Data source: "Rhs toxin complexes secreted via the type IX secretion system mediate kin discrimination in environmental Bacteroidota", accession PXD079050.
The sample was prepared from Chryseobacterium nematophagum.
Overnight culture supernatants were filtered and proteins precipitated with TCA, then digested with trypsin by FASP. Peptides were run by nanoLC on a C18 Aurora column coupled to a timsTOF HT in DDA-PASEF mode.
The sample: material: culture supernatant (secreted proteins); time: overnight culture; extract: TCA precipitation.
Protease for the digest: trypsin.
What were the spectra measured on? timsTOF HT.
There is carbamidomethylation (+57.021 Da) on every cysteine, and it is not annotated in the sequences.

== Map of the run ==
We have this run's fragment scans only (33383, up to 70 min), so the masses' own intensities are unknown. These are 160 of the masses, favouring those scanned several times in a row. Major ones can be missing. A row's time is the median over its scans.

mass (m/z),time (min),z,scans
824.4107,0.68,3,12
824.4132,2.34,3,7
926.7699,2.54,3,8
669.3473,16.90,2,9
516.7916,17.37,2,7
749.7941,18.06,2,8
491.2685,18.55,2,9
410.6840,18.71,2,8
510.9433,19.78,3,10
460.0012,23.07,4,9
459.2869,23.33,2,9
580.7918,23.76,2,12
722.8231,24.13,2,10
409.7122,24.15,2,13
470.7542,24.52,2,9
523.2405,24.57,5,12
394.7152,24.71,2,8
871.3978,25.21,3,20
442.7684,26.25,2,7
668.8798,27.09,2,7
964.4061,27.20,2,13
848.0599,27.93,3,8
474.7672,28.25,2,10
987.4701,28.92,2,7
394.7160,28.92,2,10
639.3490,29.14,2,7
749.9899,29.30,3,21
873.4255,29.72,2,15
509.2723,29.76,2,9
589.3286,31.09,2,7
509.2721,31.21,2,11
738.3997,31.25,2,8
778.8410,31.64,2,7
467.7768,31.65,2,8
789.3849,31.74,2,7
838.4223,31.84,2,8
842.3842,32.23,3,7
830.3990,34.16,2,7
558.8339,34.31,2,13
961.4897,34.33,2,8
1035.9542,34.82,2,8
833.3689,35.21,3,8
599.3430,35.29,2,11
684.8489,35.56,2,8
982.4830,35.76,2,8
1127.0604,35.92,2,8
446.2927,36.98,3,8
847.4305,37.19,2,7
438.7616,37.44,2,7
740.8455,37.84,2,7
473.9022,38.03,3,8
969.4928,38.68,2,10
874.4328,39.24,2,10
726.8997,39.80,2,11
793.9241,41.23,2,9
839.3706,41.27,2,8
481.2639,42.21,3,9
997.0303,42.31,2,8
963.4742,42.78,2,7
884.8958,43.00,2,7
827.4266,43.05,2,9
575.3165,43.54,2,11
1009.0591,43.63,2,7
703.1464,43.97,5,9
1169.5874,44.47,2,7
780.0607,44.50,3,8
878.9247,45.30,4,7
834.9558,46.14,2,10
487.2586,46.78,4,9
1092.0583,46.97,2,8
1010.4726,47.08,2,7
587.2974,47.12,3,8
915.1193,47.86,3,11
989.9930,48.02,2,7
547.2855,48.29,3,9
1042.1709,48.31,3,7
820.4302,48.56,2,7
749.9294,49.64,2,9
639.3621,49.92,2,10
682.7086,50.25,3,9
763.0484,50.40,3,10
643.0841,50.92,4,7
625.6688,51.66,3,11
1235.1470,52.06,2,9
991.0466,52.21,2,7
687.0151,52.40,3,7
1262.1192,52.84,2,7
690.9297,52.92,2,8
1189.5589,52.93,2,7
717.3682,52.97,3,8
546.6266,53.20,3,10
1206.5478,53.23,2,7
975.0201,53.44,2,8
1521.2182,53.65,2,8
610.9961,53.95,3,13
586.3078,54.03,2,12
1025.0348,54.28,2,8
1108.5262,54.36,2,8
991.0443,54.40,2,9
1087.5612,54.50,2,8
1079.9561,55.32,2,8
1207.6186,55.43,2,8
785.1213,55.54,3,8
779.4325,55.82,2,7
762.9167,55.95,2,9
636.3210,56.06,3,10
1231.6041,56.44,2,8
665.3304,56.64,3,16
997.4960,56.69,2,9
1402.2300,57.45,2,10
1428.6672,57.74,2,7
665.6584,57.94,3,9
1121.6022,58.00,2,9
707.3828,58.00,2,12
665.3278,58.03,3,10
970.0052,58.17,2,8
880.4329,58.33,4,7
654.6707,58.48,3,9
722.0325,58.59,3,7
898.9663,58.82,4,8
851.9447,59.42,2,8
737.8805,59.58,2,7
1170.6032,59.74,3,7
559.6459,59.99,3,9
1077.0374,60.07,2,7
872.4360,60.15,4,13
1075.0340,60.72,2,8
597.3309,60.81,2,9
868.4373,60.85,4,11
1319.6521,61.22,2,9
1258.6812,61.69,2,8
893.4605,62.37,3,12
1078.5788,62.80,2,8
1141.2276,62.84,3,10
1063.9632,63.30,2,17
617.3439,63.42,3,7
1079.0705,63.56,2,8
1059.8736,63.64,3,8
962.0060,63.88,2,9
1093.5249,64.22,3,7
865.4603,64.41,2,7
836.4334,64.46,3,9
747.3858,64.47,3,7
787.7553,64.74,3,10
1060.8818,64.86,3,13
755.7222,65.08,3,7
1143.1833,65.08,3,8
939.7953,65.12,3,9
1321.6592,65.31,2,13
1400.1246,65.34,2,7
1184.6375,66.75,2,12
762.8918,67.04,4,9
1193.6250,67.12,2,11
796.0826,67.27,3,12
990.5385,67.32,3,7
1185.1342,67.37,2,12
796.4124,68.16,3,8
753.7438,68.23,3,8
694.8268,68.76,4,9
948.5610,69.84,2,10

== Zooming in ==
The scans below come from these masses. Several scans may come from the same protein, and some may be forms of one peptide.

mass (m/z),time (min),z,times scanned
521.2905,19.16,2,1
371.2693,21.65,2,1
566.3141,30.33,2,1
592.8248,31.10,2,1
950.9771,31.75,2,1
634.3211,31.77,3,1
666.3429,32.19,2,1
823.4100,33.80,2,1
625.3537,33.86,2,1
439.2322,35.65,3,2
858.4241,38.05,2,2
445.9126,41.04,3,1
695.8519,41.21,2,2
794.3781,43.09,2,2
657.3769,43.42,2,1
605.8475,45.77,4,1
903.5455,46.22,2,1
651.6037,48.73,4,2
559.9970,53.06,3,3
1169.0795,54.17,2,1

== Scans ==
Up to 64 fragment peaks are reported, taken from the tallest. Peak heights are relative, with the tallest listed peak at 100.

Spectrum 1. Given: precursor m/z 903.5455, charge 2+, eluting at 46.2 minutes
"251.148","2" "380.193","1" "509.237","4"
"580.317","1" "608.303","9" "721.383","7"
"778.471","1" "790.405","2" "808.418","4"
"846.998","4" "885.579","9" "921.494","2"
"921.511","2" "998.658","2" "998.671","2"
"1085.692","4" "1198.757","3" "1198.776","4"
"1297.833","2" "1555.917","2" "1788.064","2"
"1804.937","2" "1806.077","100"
Annotated peaks: 885.579 = y8, 998.658 = y9 +L, 1085.692 = y10 +S, 1198.776 = y11 +L, 1297.833 = y12 +V, 1555.917 = y14 +EE, 778.471 = y14²⁺, 846.998 = y15²⁺ +H, 251.148 = b2 +IH, 380.193 = b3 +E, 509.237 = b4 +E, 608.303 = b5 +V, 721.383 = b6 +L, 808.418 = b7 +S, 921.511 = b8 +L, 790.405 = b7-H2O, 1806.077 = p
Peptide candidates:
- IHEEVLSLPISSIIKK, 0.99
From: DegT/DnrJ/EryC1/StrS family aminotransferase (D1632_03530, A0A3M7LEC1)

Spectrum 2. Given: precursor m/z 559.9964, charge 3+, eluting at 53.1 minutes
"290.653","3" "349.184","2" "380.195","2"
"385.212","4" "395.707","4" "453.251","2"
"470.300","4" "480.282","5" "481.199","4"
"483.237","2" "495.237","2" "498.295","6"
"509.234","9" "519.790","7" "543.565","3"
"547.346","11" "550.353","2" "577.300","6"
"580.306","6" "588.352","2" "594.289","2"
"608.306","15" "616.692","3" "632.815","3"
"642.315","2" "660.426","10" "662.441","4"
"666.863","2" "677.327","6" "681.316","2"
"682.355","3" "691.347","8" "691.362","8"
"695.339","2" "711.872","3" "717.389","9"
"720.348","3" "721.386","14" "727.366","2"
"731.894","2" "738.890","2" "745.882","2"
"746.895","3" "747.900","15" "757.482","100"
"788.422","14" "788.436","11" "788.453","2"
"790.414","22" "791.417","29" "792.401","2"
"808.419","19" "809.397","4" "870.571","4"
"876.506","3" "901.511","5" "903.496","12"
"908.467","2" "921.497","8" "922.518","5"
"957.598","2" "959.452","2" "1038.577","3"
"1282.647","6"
Against scan 1, the neutral mass is about 128.11 Da lighter. The peaks in common include scan 1's b3, b4, b5, b6, b7 and b8. Moved by the same mass: that scan's y8 to 757.482 (y7 here), y10 to 957.598 (y9 here).
Annotated peaks: 547.346 = y5, 660.426 = y6 +I, 757.482 = y7 +P, 870.571 = y8 +L, 957.598 = y9 +S, 380.195 = b3 +IHE, 509.234 = b4 +E, 608.306 = b5 +V, 721.386 = b6 +L, 808.419 = b7 +S, 921.497 = b8 +L, 470.300 = y9-H2O²⁺, 790.414 = b7-H2O, 395.707 = b7-H2O²⁺, 903.496 = b8-H2O, 580.306 = a5, 498.295 = PISSI internal
Peptide candidates:
- IHEEVLSLPISSIIK, 0.99
From: DegT/DnrJ/EryC1/StrS family aminotransferase (D1632_03530, A0A3M7LEC1)

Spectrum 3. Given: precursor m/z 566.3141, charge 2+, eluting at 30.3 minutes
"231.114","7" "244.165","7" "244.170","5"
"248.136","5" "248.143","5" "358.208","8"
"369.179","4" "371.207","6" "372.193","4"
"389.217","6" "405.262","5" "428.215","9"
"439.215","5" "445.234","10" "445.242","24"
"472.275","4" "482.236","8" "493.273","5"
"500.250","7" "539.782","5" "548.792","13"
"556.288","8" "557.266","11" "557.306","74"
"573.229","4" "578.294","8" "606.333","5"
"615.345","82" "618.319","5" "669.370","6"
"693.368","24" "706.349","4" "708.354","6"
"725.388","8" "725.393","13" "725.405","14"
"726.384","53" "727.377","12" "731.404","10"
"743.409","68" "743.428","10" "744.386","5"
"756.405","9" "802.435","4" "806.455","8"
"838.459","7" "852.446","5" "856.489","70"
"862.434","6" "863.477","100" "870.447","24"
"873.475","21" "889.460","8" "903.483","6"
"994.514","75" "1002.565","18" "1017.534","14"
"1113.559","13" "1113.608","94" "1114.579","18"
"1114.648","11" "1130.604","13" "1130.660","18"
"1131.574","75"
Annotated peaks: 244.165 = y2 +PK, 358.208 = y3 +N, 445.242 = y4 +S, 615.345 = y6 +GI, 743.409 = y7 +Q, 856.489 = y8 +I, 389.217 = b3 +QFI, 428.215 = y4-NH3, 725.393 = y7-H2O, 726.384 = y7-NH3, 493.273 = y9-H2O²⁺, 371.207 = b3-H2O, 372.193 = b3-NH3, 500.250 = b4-NH3, 556.288 = b5-H2O, 557.266 = b5-NH3, 669.370 = b6-H2O, 756.405 = b7-H2O, 870.447 = b8-H2O, 248.143 = a2, 557.306 = p-H2O²⁺
Peptide candidates:
- QFIQGISNPK, 0.99
From: DegT/DnrJ/EryC1/StrS family aminotransferase (D1632_03530, A0A3M7LEC1)
Probably mixed in: INTALDNTLR/2 at m/z 565.81, with 618.319 = y5, 731.404 = y6, 903.483 = y8, 1017.534 = y9

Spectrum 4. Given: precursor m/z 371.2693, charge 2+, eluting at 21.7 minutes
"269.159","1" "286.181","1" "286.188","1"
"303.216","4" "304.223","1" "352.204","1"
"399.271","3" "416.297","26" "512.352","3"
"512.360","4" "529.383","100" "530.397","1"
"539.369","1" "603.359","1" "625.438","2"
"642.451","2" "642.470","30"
Annotated peaks: -
Peptide candidates: no reliable match

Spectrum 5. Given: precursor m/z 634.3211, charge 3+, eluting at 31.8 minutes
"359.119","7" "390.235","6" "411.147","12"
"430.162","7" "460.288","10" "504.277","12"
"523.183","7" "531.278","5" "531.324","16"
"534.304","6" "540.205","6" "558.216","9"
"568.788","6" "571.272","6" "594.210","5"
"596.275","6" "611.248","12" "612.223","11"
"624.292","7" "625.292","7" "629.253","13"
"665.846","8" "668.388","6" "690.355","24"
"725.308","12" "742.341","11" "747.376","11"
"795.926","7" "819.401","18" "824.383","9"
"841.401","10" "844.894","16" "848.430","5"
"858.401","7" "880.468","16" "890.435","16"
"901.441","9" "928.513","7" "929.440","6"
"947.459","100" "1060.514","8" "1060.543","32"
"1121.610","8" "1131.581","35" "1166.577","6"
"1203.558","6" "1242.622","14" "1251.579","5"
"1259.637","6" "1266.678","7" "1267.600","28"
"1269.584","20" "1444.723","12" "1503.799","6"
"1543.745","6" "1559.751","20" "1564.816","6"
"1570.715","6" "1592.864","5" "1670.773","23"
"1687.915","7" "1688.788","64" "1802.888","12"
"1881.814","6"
Annotated peaks: 390.235 = y3 +DKK, 504.277 = y4 +N, 690.355 = y5 +W, 819.401 = y6 +E, 890.435 = y7 +A, 947.459 = y8 +G, 1060.543 = y9 +I, 1131.581 = y10 +A, 1259.637 = y11 +Q, 665.846 = y12²⁺ +A, 1444.723 = y13 +N, 1559.751 = y14 +D, 1688.788 = y15 +E, 844.894 = y15²⁺, 901.441 = y16²⁺ +I, 571.272 = b5, 841.401 = b8 +AQA, 929.440 = y8-H2O, 1242.622 = y11-NH3, 1670.773 = y15-H2O, 824.383 = b8-NH3, 359.119 = EDN internal
Peptide candidates:
- VIEDNAQAIGAEWNDKK, 0.99
From: DegT/DnrJ/EryC1/StrS family aminotransferase (D1632_03530, A0A3M7LEC1)

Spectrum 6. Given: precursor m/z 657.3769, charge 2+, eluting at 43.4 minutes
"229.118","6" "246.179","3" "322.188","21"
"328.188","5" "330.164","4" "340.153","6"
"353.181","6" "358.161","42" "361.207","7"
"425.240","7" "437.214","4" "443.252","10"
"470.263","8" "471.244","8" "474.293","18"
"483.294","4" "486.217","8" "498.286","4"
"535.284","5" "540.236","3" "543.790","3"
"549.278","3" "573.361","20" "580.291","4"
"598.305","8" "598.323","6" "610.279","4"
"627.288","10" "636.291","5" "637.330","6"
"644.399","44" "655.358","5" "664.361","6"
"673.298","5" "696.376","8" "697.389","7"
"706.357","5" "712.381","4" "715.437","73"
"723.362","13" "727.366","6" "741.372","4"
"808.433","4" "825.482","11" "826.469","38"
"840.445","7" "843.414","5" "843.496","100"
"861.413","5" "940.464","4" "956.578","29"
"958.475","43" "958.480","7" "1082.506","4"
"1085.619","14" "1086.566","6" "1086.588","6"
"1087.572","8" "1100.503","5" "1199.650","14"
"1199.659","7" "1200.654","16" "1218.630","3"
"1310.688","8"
Annotated peaks: 246.179 = y2 +VK, 361.207 = y3 +D, 474.293 = y4 +L, 573.361 = y5 +V, 644.399 = y6 +A, 715.437 = y7 +A, 843.496 = y8 +Q, 956.578 = y9 +I, 1085.619 = y10 +E, 1200.654 = y11 +D, 229.118 = b2 +LD, 358.161 = b3 +E, 471.244 = b4 +I, 741.372 = b7 +QAA, 840.445 = b8 +V, 825.482 = y8-H2O, 826.469 = y8-NH3, 340.153 = b3-H2O, 723.362 = b7-H2O, 330.164 = a3, 443.252 = a4, 328.188 = VLD internal, 486.217 = DEIQ internal
Peptide candidates:
- LDEIQAAVLDVK, 0.99
From: DegT/DnrJ/EryC1/StrS family aminotransferase (D1632_03530, A0A3M7LEC1)

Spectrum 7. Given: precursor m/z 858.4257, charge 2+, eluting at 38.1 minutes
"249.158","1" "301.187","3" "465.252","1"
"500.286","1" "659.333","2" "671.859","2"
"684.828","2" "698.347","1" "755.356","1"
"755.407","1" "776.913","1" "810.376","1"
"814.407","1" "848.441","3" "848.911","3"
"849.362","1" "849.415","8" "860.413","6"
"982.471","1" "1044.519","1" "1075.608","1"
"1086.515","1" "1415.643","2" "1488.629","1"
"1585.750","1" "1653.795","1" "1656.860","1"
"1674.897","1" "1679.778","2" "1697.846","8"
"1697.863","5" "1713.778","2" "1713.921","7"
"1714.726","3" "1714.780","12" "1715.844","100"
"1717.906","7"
Annotated peaks: 301.187 = y3 +PGK, 698.347 = y6 +SFY, 1044.519 = y10, 500.286 = b5, 814.407 = b9, 1415.643 = b14, 849.415 = p-H2O²⁺, 1715.844 = p
Peptide candidates:
- KSGNLGDAAGFSFYPGK, 0.90
From: DegT/DnrJ/EryC1/StrS family aminotransferase (D1632_03530, A0A3M7LEC1)

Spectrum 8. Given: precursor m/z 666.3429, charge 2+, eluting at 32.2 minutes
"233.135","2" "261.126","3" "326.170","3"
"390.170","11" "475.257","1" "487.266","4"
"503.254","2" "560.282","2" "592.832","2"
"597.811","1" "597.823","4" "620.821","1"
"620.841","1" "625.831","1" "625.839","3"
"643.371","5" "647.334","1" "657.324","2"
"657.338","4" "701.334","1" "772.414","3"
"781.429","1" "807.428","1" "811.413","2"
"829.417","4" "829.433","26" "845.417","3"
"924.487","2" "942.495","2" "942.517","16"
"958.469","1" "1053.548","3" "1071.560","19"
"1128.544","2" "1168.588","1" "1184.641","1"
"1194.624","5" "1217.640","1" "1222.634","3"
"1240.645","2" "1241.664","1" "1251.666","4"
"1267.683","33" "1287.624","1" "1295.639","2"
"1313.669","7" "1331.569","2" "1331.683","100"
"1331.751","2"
Annotated peaks: 487.266 = y4, 643.371 = y5 +R, 772.414 = y6 +E, 829.433 = y7 +G, 942.517 = y8 +I, 1071.560 = y9 +E, 1184.641 = y10 +L, 592.832 = y10²⁺, 261.126 = b2 +M[Oxidation]L, 390.170 = b3 +E, 503.254 = b4 +I, 560.282 = b5 +G, 845.417 = b7 +ER, 1128.544 = b9 +PW, 811.413 = y7-H2O, 1053.548 = y9-H2O, 326.170 = b3-CH4SO, 233.135 = a2, 475.257 = a4, 657.338 = p-H2O²⁺, 1331.683 = p
Peptide candidates:
- M[Oxidation]LEIGERPWGK, 0.99
From: Cupin domain-containing protein (D1632_17880, A0A3M7L9N0)

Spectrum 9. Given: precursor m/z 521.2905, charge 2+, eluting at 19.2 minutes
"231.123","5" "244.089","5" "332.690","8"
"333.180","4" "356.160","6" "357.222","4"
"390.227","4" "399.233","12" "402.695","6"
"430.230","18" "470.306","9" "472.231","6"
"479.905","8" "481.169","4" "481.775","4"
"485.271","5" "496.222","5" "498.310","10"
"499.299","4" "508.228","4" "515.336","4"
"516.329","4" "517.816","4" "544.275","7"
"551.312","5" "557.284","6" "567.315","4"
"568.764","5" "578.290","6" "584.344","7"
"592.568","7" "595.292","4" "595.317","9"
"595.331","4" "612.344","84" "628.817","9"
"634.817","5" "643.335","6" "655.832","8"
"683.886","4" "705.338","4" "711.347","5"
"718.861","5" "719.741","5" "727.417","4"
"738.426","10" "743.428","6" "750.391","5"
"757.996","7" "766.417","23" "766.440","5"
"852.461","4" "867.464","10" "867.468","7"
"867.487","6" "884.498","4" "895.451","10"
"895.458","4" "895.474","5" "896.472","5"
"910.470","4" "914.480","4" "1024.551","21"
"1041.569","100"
Annotated peaks: 333.180 = y3 +GQ[Deamidated]K, 430.230 = y4 +P, 544.275 = y5 +N, 643.335 = y6 +V, 399.233 = b3 +RIE, 498.310 = b4 +V, 612.344 = b5 +N, 766.417 = b7 +PG, 895.458 = b8 +Q[Deamidated], 867.464 = y8-H2O, 595.317 = b5-NH3, 470.306 = a4, 738.426 = a7, 1041.569 = p
Peptide candidates:
- RIEVNPGQ[Deamidated]K, 0.99
From: Cupin domain-containing protein (D1632_17880, A0A3M7L9N0)

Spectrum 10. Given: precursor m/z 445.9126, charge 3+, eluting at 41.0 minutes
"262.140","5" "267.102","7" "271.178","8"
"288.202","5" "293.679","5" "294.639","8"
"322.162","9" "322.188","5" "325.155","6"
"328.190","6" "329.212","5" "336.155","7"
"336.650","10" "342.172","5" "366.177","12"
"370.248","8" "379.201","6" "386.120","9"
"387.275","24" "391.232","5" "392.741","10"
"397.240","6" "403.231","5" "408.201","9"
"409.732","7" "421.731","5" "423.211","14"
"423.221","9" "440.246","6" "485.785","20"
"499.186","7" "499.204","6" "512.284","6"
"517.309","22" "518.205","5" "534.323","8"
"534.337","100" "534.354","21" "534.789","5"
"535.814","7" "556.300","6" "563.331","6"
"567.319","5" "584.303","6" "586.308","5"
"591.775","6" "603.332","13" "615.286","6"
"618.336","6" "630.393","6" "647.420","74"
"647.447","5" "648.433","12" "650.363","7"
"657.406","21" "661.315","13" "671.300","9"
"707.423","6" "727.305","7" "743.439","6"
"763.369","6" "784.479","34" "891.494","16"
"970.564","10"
Annotated peaks: 288.202 = y2 +IR, 387.275 = y3 +V, 534.337 = y4 +F, 647.420 = y5 +L, 784.479 = y6 +H, 392.741 = y6²⁺, 970.564 = y7 +W, 485.785 = y7²⁺, 366.177 = b3 +EHV, 271.178 = y2-NH3, 370.248 = y3-NH3, 517.309 = y4-NH3, 630.393 = y5-NH3, 671.300 = b5-H2O, 336.155 = b5-H2O²⁺, 440.246 = p-NH3³⁺, 423.211 = HVW internal
Peptide candidates:
- EHVWHLFVIR, 0.90
From: DegT/DnrJ/EryC1/StrS family aminotransferase (D1632_03530, A0A3M7LEC1)

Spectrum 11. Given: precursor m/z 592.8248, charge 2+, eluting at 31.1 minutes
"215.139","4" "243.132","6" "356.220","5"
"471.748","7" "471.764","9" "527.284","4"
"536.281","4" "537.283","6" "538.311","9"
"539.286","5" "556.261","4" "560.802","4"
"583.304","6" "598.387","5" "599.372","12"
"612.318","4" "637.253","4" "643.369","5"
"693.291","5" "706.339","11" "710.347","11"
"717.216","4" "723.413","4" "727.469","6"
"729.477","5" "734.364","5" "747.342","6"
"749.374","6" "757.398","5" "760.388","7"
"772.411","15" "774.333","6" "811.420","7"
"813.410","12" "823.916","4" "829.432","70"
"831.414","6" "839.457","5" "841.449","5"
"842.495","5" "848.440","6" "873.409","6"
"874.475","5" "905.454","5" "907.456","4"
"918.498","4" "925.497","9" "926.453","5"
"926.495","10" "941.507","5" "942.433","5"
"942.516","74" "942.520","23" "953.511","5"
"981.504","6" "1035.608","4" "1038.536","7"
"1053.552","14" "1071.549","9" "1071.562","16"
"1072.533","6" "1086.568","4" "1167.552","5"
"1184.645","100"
Relative to scan 8, this peptide measures about 147.04 Da lighter. Recurring here: that scan's y5, y6, y7, y8 and y9. Moved by the same mass: scan 8's b3 to 243.132 (b2 here), b4 to 356.220 (b3 here), b9 to 981.504 (b8 here).
Annotated peaks: 643.369 = y5, 772.411 = y6 +E, 829.432 = y7 +G, 942.516 = y8 +I, 471.764 = y8²⁺, 1071.562 = y9 +E, 536.281 = y9²⁺, 243.132 = b2 +LE, 356.220 = b3 +I, 981.504 = b8, 1038.536 = b9 +G, 811.420 = y7-H2O, 925.497 = y8-NH3, 1053.552 = y9-H2O, 527.284 = y9-H2O²⁺, 215.139 = a2, 1184.645 = p, 926.495 = y8-NH3 13C
Peptide candidates:
- LEIGERPWGK, 0.99
From: Cupin domain-containing protein (D1632_17880, A0A3M7L9N0)

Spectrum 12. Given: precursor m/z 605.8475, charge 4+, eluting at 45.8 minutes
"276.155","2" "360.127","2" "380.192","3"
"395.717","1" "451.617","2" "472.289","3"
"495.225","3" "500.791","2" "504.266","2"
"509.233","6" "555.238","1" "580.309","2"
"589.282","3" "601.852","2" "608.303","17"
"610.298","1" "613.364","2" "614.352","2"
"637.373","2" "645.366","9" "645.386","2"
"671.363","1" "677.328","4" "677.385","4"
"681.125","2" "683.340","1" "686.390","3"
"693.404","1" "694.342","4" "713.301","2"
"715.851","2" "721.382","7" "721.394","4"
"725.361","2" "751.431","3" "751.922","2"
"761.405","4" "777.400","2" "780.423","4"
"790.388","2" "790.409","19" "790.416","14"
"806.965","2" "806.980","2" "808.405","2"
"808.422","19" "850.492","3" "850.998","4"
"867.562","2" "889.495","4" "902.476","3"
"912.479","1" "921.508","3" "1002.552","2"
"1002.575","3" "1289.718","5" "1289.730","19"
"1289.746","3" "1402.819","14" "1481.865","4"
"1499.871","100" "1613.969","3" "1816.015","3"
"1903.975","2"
Compared with scan 1, the neutral mass is about 614.28 Da heavier. Recurring here: scan 1's b3, b4, b5, b6, b7 and b8. Moved by the same mass: scan 1's y8 to 1499.871 (y13 here).
Annotated peaks: 276.155 = y2 +EK, 504.266 = y4 +DI, 761.405 = y6 +KE, 889.495 = y7 +K, 1002.575 = y8 +I, 601.852 = y10²⁺ +SI, 1289.730 = y11 +S, 645.366 = y11²⁺, 1402.819 = y12 +I, 1499.871 = y13 +P, 806.980 = y14²⁺ +L, 850.492 = y15²⁺ +S, 380.192 = b3 +IHE, 509.233 = b4 +E, 608.303 = b5 +V, 721.394 = b6 +L, 808.422 = b7 +S, 921.508 = b8 +L, 693.404 = y12-NH3²⁺, 1481.865 = y13-H2O, 790.409 = b7-H2O, 580.309 = a5, 780.423 = a7, 850.998 = y15²⁺ 13C
Peptide candidates:
- IHEEVLSLPISSIIKKEDIEK, 0.99
From: DegT/DnrJ/EryC1/StrS family aminotransferase (D1632_03530, A0A3M7LEC1)

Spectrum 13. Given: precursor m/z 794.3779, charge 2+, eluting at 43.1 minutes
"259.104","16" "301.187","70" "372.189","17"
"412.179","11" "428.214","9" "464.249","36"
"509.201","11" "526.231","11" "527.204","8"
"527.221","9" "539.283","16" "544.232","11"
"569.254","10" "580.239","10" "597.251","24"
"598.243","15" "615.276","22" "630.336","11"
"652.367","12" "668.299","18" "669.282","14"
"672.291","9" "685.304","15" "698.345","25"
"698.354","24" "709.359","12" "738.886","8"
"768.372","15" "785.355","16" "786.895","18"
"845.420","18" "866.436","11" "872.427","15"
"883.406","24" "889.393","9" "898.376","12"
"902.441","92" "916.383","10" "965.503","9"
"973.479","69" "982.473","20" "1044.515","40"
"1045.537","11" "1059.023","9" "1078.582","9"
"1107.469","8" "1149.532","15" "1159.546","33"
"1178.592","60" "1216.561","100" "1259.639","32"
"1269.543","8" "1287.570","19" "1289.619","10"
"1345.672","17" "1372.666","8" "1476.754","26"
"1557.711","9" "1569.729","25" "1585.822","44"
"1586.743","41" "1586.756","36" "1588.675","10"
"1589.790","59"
Against scan 7, the neutral mass is about 128.10 Da lighter. Shared peaks include scan 7's y3, y6 and y10. Shifted by that mass: that scan's b5 to 372.189 (b4 here), b14 to 1287.570 (b13 here).
Annotated peaks: 301.187 = y3 +PGK, 464.249 = y4 +Y, 698.354 = y6 +SF, 845.420 = y7 +F, 902.441 = y8 +G, 973.479 = y9 +A, 1044.515 = y10 +A, 1159.546 = y11 +D, 1216.561 = y12 +G, 259.104 = b3 +SGN, 372.189 = b4 +L, 544.232 = b6 +GD, 615.276 = b7 +A, 1287.570 = b13, 412.179 = b5-NH3, 526.231 = b6-H2O, 527.204 = b6-NH3, 598.243 = b7-NH3, 668.299 = b8-H2O, 669.282 = b8-NH3, 1107.469 = b12-NH3, 1269.543 = b13-H2O
Peptide candidates:
- SGNLGDAAGFSFYPGK, 0.99
From: DegT/DnrJ/EryC1/StrS family aminotransferase (D1632_03530, A0A3M7LEC1)

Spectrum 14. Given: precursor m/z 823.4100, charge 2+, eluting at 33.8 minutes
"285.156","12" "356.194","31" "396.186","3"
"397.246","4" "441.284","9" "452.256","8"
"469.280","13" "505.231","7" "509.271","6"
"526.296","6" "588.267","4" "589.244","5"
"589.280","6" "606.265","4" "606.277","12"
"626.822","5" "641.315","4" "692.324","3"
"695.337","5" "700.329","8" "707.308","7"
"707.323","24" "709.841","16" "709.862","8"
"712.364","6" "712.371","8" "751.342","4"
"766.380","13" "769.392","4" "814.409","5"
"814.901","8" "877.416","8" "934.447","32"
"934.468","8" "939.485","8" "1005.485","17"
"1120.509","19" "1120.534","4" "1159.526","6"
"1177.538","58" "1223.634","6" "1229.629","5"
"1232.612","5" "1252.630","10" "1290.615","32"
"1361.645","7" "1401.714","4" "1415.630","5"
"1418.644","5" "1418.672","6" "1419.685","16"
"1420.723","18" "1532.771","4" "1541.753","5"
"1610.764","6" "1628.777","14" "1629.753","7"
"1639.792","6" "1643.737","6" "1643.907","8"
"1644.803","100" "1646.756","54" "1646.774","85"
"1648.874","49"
Annotated peaks: 505.231 = y4, 606.277 = y5 +T, 707.323 = y6 +T, 877.416 = y8 +GI, 934.447 = y9 +G, 1005.485 = y10 +A, 1120.509 = y11 +D, 1177.538 = y12 +G, 589.280 = y12²⁺, 1290.615 = y13 +L, 1361.645 = y14 +A, 1418.672 = y15 +G, 709.841 = y15²⁺, 766.380 = y16²⁺ +L, 285.156 = b3 +NLG, 356.194 = b4 +A, 469.280 = b5 +L, 526.296 = b6 +G, 641.315 = b7 +D, 712.364 = b8 +A, 769.392 = b9 +G, 939.485 = b11 +GI, 588.267 = y5-H2O, 589.244 = y5-NH3, 1159.526 = y12-H2O, 452.256 = b5-NH3, 509.271 = b6-NH3, 695.337 = b8-NH3, 441.284 = a5, 814.409 = p-H2O²⁺, 814.901 = p-NH3²⁺
Peptide candidates:
- NLGALGDAGGITTNDEK, 0.99
From: DegT/DnrJ/EryC1/StrS family aminotransferase (D1632_03530, A0A3M7LEC1)

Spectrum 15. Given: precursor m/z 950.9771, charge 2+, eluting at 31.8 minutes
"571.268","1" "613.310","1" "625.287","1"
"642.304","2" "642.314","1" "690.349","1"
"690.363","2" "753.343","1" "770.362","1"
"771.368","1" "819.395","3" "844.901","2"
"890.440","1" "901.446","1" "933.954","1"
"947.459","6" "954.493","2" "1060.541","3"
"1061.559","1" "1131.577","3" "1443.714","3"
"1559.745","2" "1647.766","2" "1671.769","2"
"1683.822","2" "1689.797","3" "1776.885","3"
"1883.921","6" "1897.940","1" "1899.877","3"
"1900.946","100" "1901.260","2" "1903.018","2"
The same neutral mass as scan 5, at another charge and at about the same time. The peaks in common include that scan's y6, y7, y8, y9, y10, y14, y15²⁺ and y16²⁺.
Annotated peaks: 690.363 = y5, 819.395 = y6 +E, 890.440 = y7 +A, 947.459 = y8 +G, 1060.541 = y9 +I, 1131.577 = y10 +A, 1559.745 = y14, 844.901 = y15²⁺ +E, 901.446 = y16²⁺ +I, 571.268 = b5, 642.314 = b6 +A, 770.362 = b7 +Q, 954.493 = b9 +AI, 771.368 = y14-H2O²⁺, 1671.769 = y15-NH3, 625.287 = b6-NH3, 753.343 = b7-NH3, 1900.946 = p
Peptide candidates:
- VIEDNAQAIGAEWNDKK, 0.99
From: DegT/DnrJ/EryC1/StrS family aminotransferase (D1632_03530, A0A3M7LEC1)

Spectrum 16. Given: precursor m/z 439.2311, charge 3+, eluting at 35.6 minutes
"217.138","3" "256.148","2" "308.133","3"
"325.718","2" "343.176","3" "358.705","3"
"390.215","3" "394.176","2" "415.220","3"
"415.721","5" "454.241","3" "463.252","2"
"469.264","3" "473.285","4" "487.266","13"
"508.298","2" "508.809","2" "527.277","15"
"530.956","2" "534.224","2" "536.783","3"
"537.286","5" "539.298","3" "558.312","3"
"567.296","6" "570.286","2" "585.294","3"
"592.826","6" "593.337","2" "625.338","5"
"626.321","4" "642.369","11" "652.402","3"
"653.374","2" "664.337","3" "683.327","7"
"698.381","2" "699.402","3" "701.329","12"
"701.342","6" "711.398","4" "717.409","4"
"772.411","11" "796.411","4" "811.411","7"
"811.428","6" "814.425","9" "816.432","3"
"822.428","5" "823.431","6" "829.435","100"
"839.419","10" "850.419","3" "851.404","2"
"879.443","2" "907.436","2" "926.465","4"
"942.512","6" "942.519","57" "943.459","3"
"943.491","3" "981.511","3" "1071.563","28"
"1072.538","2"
Compared with scan 8, the neutral mass is about 16.00 Da lighter. Recurring here: scan 8's y6, y8, y9 and y10²⁺. Moved by the same mass: scan 8's b4 to 487.266, b7 to 829.435.
Annotated peaks: 390.215 = y3 +WGK, 772.411 = y6 +ERP, 942.519 = y8 +IG, 1071.563 = y9 +E, 592.826 = y10²⁺ +L, 487.266 = b4, 829.435 = b7 +GER, 415.220 = b7²⁺, 585.294 = b10²⁺ +PWG, 811.428 = y7-H2O, 463.252 = y8-NH3²⁺, 527.277 = y9-H2O²⁺, 811.411 = b7-H2O, 217.138 = a2, 343.176 = GER internal
Peptide candidates:
- MLEIGERPWGK, 0.99
From: Cupin domain-containing protein (D1632_17880, A0A3M7L9N0)

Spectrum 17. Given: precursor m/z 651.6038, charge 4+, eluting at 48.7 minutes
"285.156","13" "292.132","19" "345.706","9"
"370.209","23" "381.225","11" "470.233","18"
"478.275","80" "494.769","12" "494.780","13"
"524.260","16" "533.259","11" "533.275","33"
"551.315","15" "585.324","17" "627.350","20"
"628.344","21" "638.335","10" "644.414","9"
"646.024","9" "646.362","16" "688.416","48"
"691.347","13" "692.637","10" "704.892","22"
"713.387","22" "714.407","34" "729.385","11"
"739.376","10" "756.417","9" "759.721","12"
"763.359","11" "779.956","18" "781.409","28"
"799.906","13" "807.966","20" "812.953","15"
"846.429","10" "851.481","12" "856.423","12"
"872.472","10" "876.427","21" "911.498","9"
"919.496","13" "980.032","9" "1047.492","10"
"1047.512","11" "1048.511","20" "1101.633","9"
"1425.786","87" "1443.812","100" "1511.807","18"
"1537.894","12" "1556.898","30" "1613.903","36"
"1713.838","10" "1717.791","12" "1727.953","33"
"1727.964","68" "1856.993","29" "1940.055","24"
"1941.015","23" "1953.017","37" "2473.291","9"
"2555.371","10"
Annotated peaks: 381.225 = y3 +PHK, 478.275 = y4 +P, 688.416 = y6 +PI, 851.481 = y7 +Y, 494.769 = y8²⁺ +H, 1101.633 = y9 +I, 551.315 = y9²⁺, 1443.812 = y12 +QTL, 1556.898 = y13 +I, 1613.903 = y14 +G, 1727.964 = y15 +N, 1856.993 = y16 +E, 370.209 = b3 +LQQ, 533.275 = b4 +Y, 646.362 = b5 +L, 1047.512 = b9, 1425.786 = y12-H2O, 1940.055 = y17-H2O, 1941.015 = y17-NH3, 2473.291 = y21-NH3, 628.344 = b5-H2O, 729.385 = b6-H2O, 285.156 = NGI internal, 292.132 = QY internal
Peptide candidates:
- LQQYLTENGIQTLIHYPIPPHK, 0.99
From: DegT/DnrJ/EryC1/StrS family aminotransferase (D1632_03530, A0A3M7LEC1)

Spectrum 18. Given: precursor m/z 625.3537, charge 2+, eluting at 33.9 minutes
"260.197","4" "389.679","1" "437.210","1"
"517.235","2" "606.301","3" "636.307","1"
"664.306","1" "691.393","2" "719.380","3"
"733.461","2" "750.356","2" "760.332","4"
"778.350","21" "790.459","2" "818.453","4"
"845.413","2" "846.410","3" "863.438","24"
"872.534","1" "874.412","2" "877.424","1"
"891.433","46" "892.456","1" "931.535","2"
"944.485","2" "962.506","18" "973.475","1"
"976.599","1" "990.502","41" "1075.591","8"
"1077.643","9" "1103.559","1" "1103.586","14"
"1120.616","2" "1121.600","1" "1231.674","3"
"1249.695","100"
Annotated peaks: -
Peptide candidates: no confident match

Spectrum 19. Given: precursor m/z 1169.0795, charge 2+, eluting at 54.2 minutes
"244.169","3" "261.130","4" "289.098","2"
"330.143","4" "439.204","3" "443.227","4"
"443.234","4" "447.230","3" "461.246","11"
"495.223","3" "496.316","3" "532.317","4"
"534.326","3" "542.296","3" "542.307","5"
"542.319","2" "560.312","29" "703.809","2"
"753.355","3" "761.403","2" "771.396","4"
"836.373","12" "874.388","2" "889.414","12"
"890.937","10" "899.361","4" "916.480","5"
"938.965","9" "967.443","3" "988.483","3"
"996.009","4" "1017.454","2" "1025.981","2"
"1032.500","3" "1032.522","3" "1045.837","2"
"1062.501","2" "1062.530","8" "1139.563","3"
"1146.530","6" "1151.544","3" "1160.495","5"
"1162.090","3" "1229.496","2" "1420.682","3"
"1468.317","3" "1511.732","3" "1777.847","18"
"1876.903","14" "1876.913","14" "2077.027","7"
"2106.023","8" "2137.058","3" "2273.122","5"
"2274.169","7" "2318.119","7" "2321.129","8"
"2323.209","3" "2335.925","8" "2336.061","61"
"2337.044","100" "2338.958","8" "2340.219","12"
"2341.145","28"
Annotated peaks: -
Peptide candidates: no reliable match

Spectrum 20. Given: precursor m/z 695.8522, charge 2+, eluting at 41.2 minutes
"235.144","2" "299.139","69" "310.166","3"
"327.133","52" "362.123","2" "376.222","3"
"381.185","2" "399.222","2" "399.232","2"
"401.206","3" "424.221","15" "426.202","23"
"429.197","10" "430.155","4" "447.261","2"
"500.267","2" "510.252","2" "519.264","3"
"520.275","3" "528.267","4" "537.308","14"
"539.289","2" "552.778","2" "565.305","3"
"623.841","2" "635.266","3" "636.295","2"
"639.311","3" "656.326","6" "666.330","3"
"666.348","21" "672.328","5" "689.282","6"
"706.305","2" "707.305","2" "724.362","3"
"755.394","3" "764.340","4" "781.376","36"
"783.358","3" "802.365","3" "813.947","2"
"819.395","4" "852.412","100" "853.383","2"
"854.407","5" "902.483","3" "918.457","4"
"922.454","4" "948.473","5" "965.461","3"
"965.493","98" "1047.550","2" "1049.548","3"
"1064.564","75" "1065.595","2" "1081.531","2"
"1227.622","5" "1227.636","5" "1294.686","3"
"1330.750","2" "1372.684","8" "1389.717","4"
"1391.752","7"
Annotated peaks: 424.221 = y3 +NYK, 537.308 = y4 +L, 666.348 = y5 +E, 781.376 = y6 +D, 852.412 = y7 +A, 965.493 = y8 +L, 1064.564 = y9 +V, 1227.622 = y10 +Y, 327.133 = b2 +YY, 426.202 = b3 +V, 539.289 = b4 +L, 854.407 = b7 +ADE, 1081.531 = b9 +LN, 520.275 = y4-NH3, 764.340 = y6-NH3, 948.473 = y8-NH3, 1047.550 = y9-NH3, 299.139 = a2, 376.222 = YVL internal, 399.222 = VLAD internal, 429.197 = LADE internal, 447.261 = YVLA internal
Peptide candidates:
- YYVLADELNYK, 0.99
From: Cupin domain-containing protein (D1632_17880, A0A3M7L9N0)

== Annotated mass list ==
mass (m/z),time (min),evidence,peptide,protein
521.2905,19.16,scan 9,RIEVNPGQ[Deamidated]K,Cupin domain-containing protein (A0A3M7L9N0)
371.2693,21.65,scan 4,unknown,-
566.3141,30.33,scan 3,QFIQGISNPK,DegT/DnrJ/EryC1/StrS family aminotransferase (A0A3M7LEC1)
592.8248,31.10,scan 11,LEIGERPWGK,Cupin domain-containing protein (A0A3M7L9N0)
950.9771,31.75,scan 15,VIEDNAQAIGAEWNDKK,DegT/DnrJ/EryC1/StrS family aminotransferase (A0A3M7LEC1)
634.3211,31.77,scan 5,VIEDNAQAIGAEWNDKK,DegT/DnrJ/EryC1/StrS family aminotransferase (A0A3M7LEC1)
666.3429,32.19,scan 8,M[Oxidation]LEIGERPWGK,Cupin domain-containing protein (A0A3M7L9N0)
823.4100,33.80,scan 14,NLGALGDAGGITTNDEK,DegT/DnrJ/EryC1/StrS family aminotransferase (A0A3M7LEC1)
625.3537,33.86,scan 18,unknown,-
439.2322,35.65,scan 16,MLEIGERPWGK,Cupin domain-containing protein (A0A3M7L9N0)
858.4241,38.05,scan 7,KSGNLGDAAGFSFYPGK,DegT/DnrJ/EryC1/StrS family aminotransferase (A0A3M7LEC1)
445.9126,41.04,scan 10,EHVWHLFVIR,DegT/DnrJ/EryC1/StrS family aminotransferase (A0A3M7LEC1)
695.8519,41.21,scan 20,YYVLADELNYK,Cupin domain-containing protein (A0A3M7L9N0)
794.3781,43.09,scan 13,SGNLGDAAGFSFYPGK,DegT/DnrJ/EryC1/StrS family aminotransferase (A0A3M7LEC1)
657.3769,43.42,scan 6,LDEIQAAVLDVK,DegT/DnrJ/EryC1/StrS family aminotransferase (A0A3M7LEC1)
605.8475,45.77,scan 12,IHEEVLSLPISSIIKKEDIEK,DegT/DnrJ/EryC1/StrS family aminotransferase (A0A3M7LEC1)
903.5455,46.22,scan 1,IHEEVLSLPISSIIKK,DegT/DnrJ/EryC1/StrS family aminotransferase (A0A3M7LEC1)
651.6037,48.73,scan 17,LQQYLTENGIQTLIHYPIPPHK,DegT/DnrJ/EryC1/StrS family aminotransferase (A0A3M7LEC1)
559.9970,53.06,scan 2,IHEEVLSLPISSIIK,DegT/DnrJ/EryC1/StrS family aminotransferase (A0A3M7LEC1)
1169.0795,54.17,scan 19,unknown,-

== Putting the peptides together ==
- Scans 1, 2, 3, 5, 6, 7, 10, 12, 13, 14, 15 and 17: 11 peptides of DegT/DnrJ/EryC1/StrS family aminotransferase (D1632_03530, A0A3M7LEC1). These scans cover residues 157-206, 234-245, 262-271, 283-292, 299-320 and 338-358 of its 367 residues.
- Scans 8, 9, 11, 16 and 20: 4 peptides of Cupin domain-containing protein (D1632_17880, A0A3M7L9N0). These scans cover residues 1-22 and 25-33 of its 114 residues.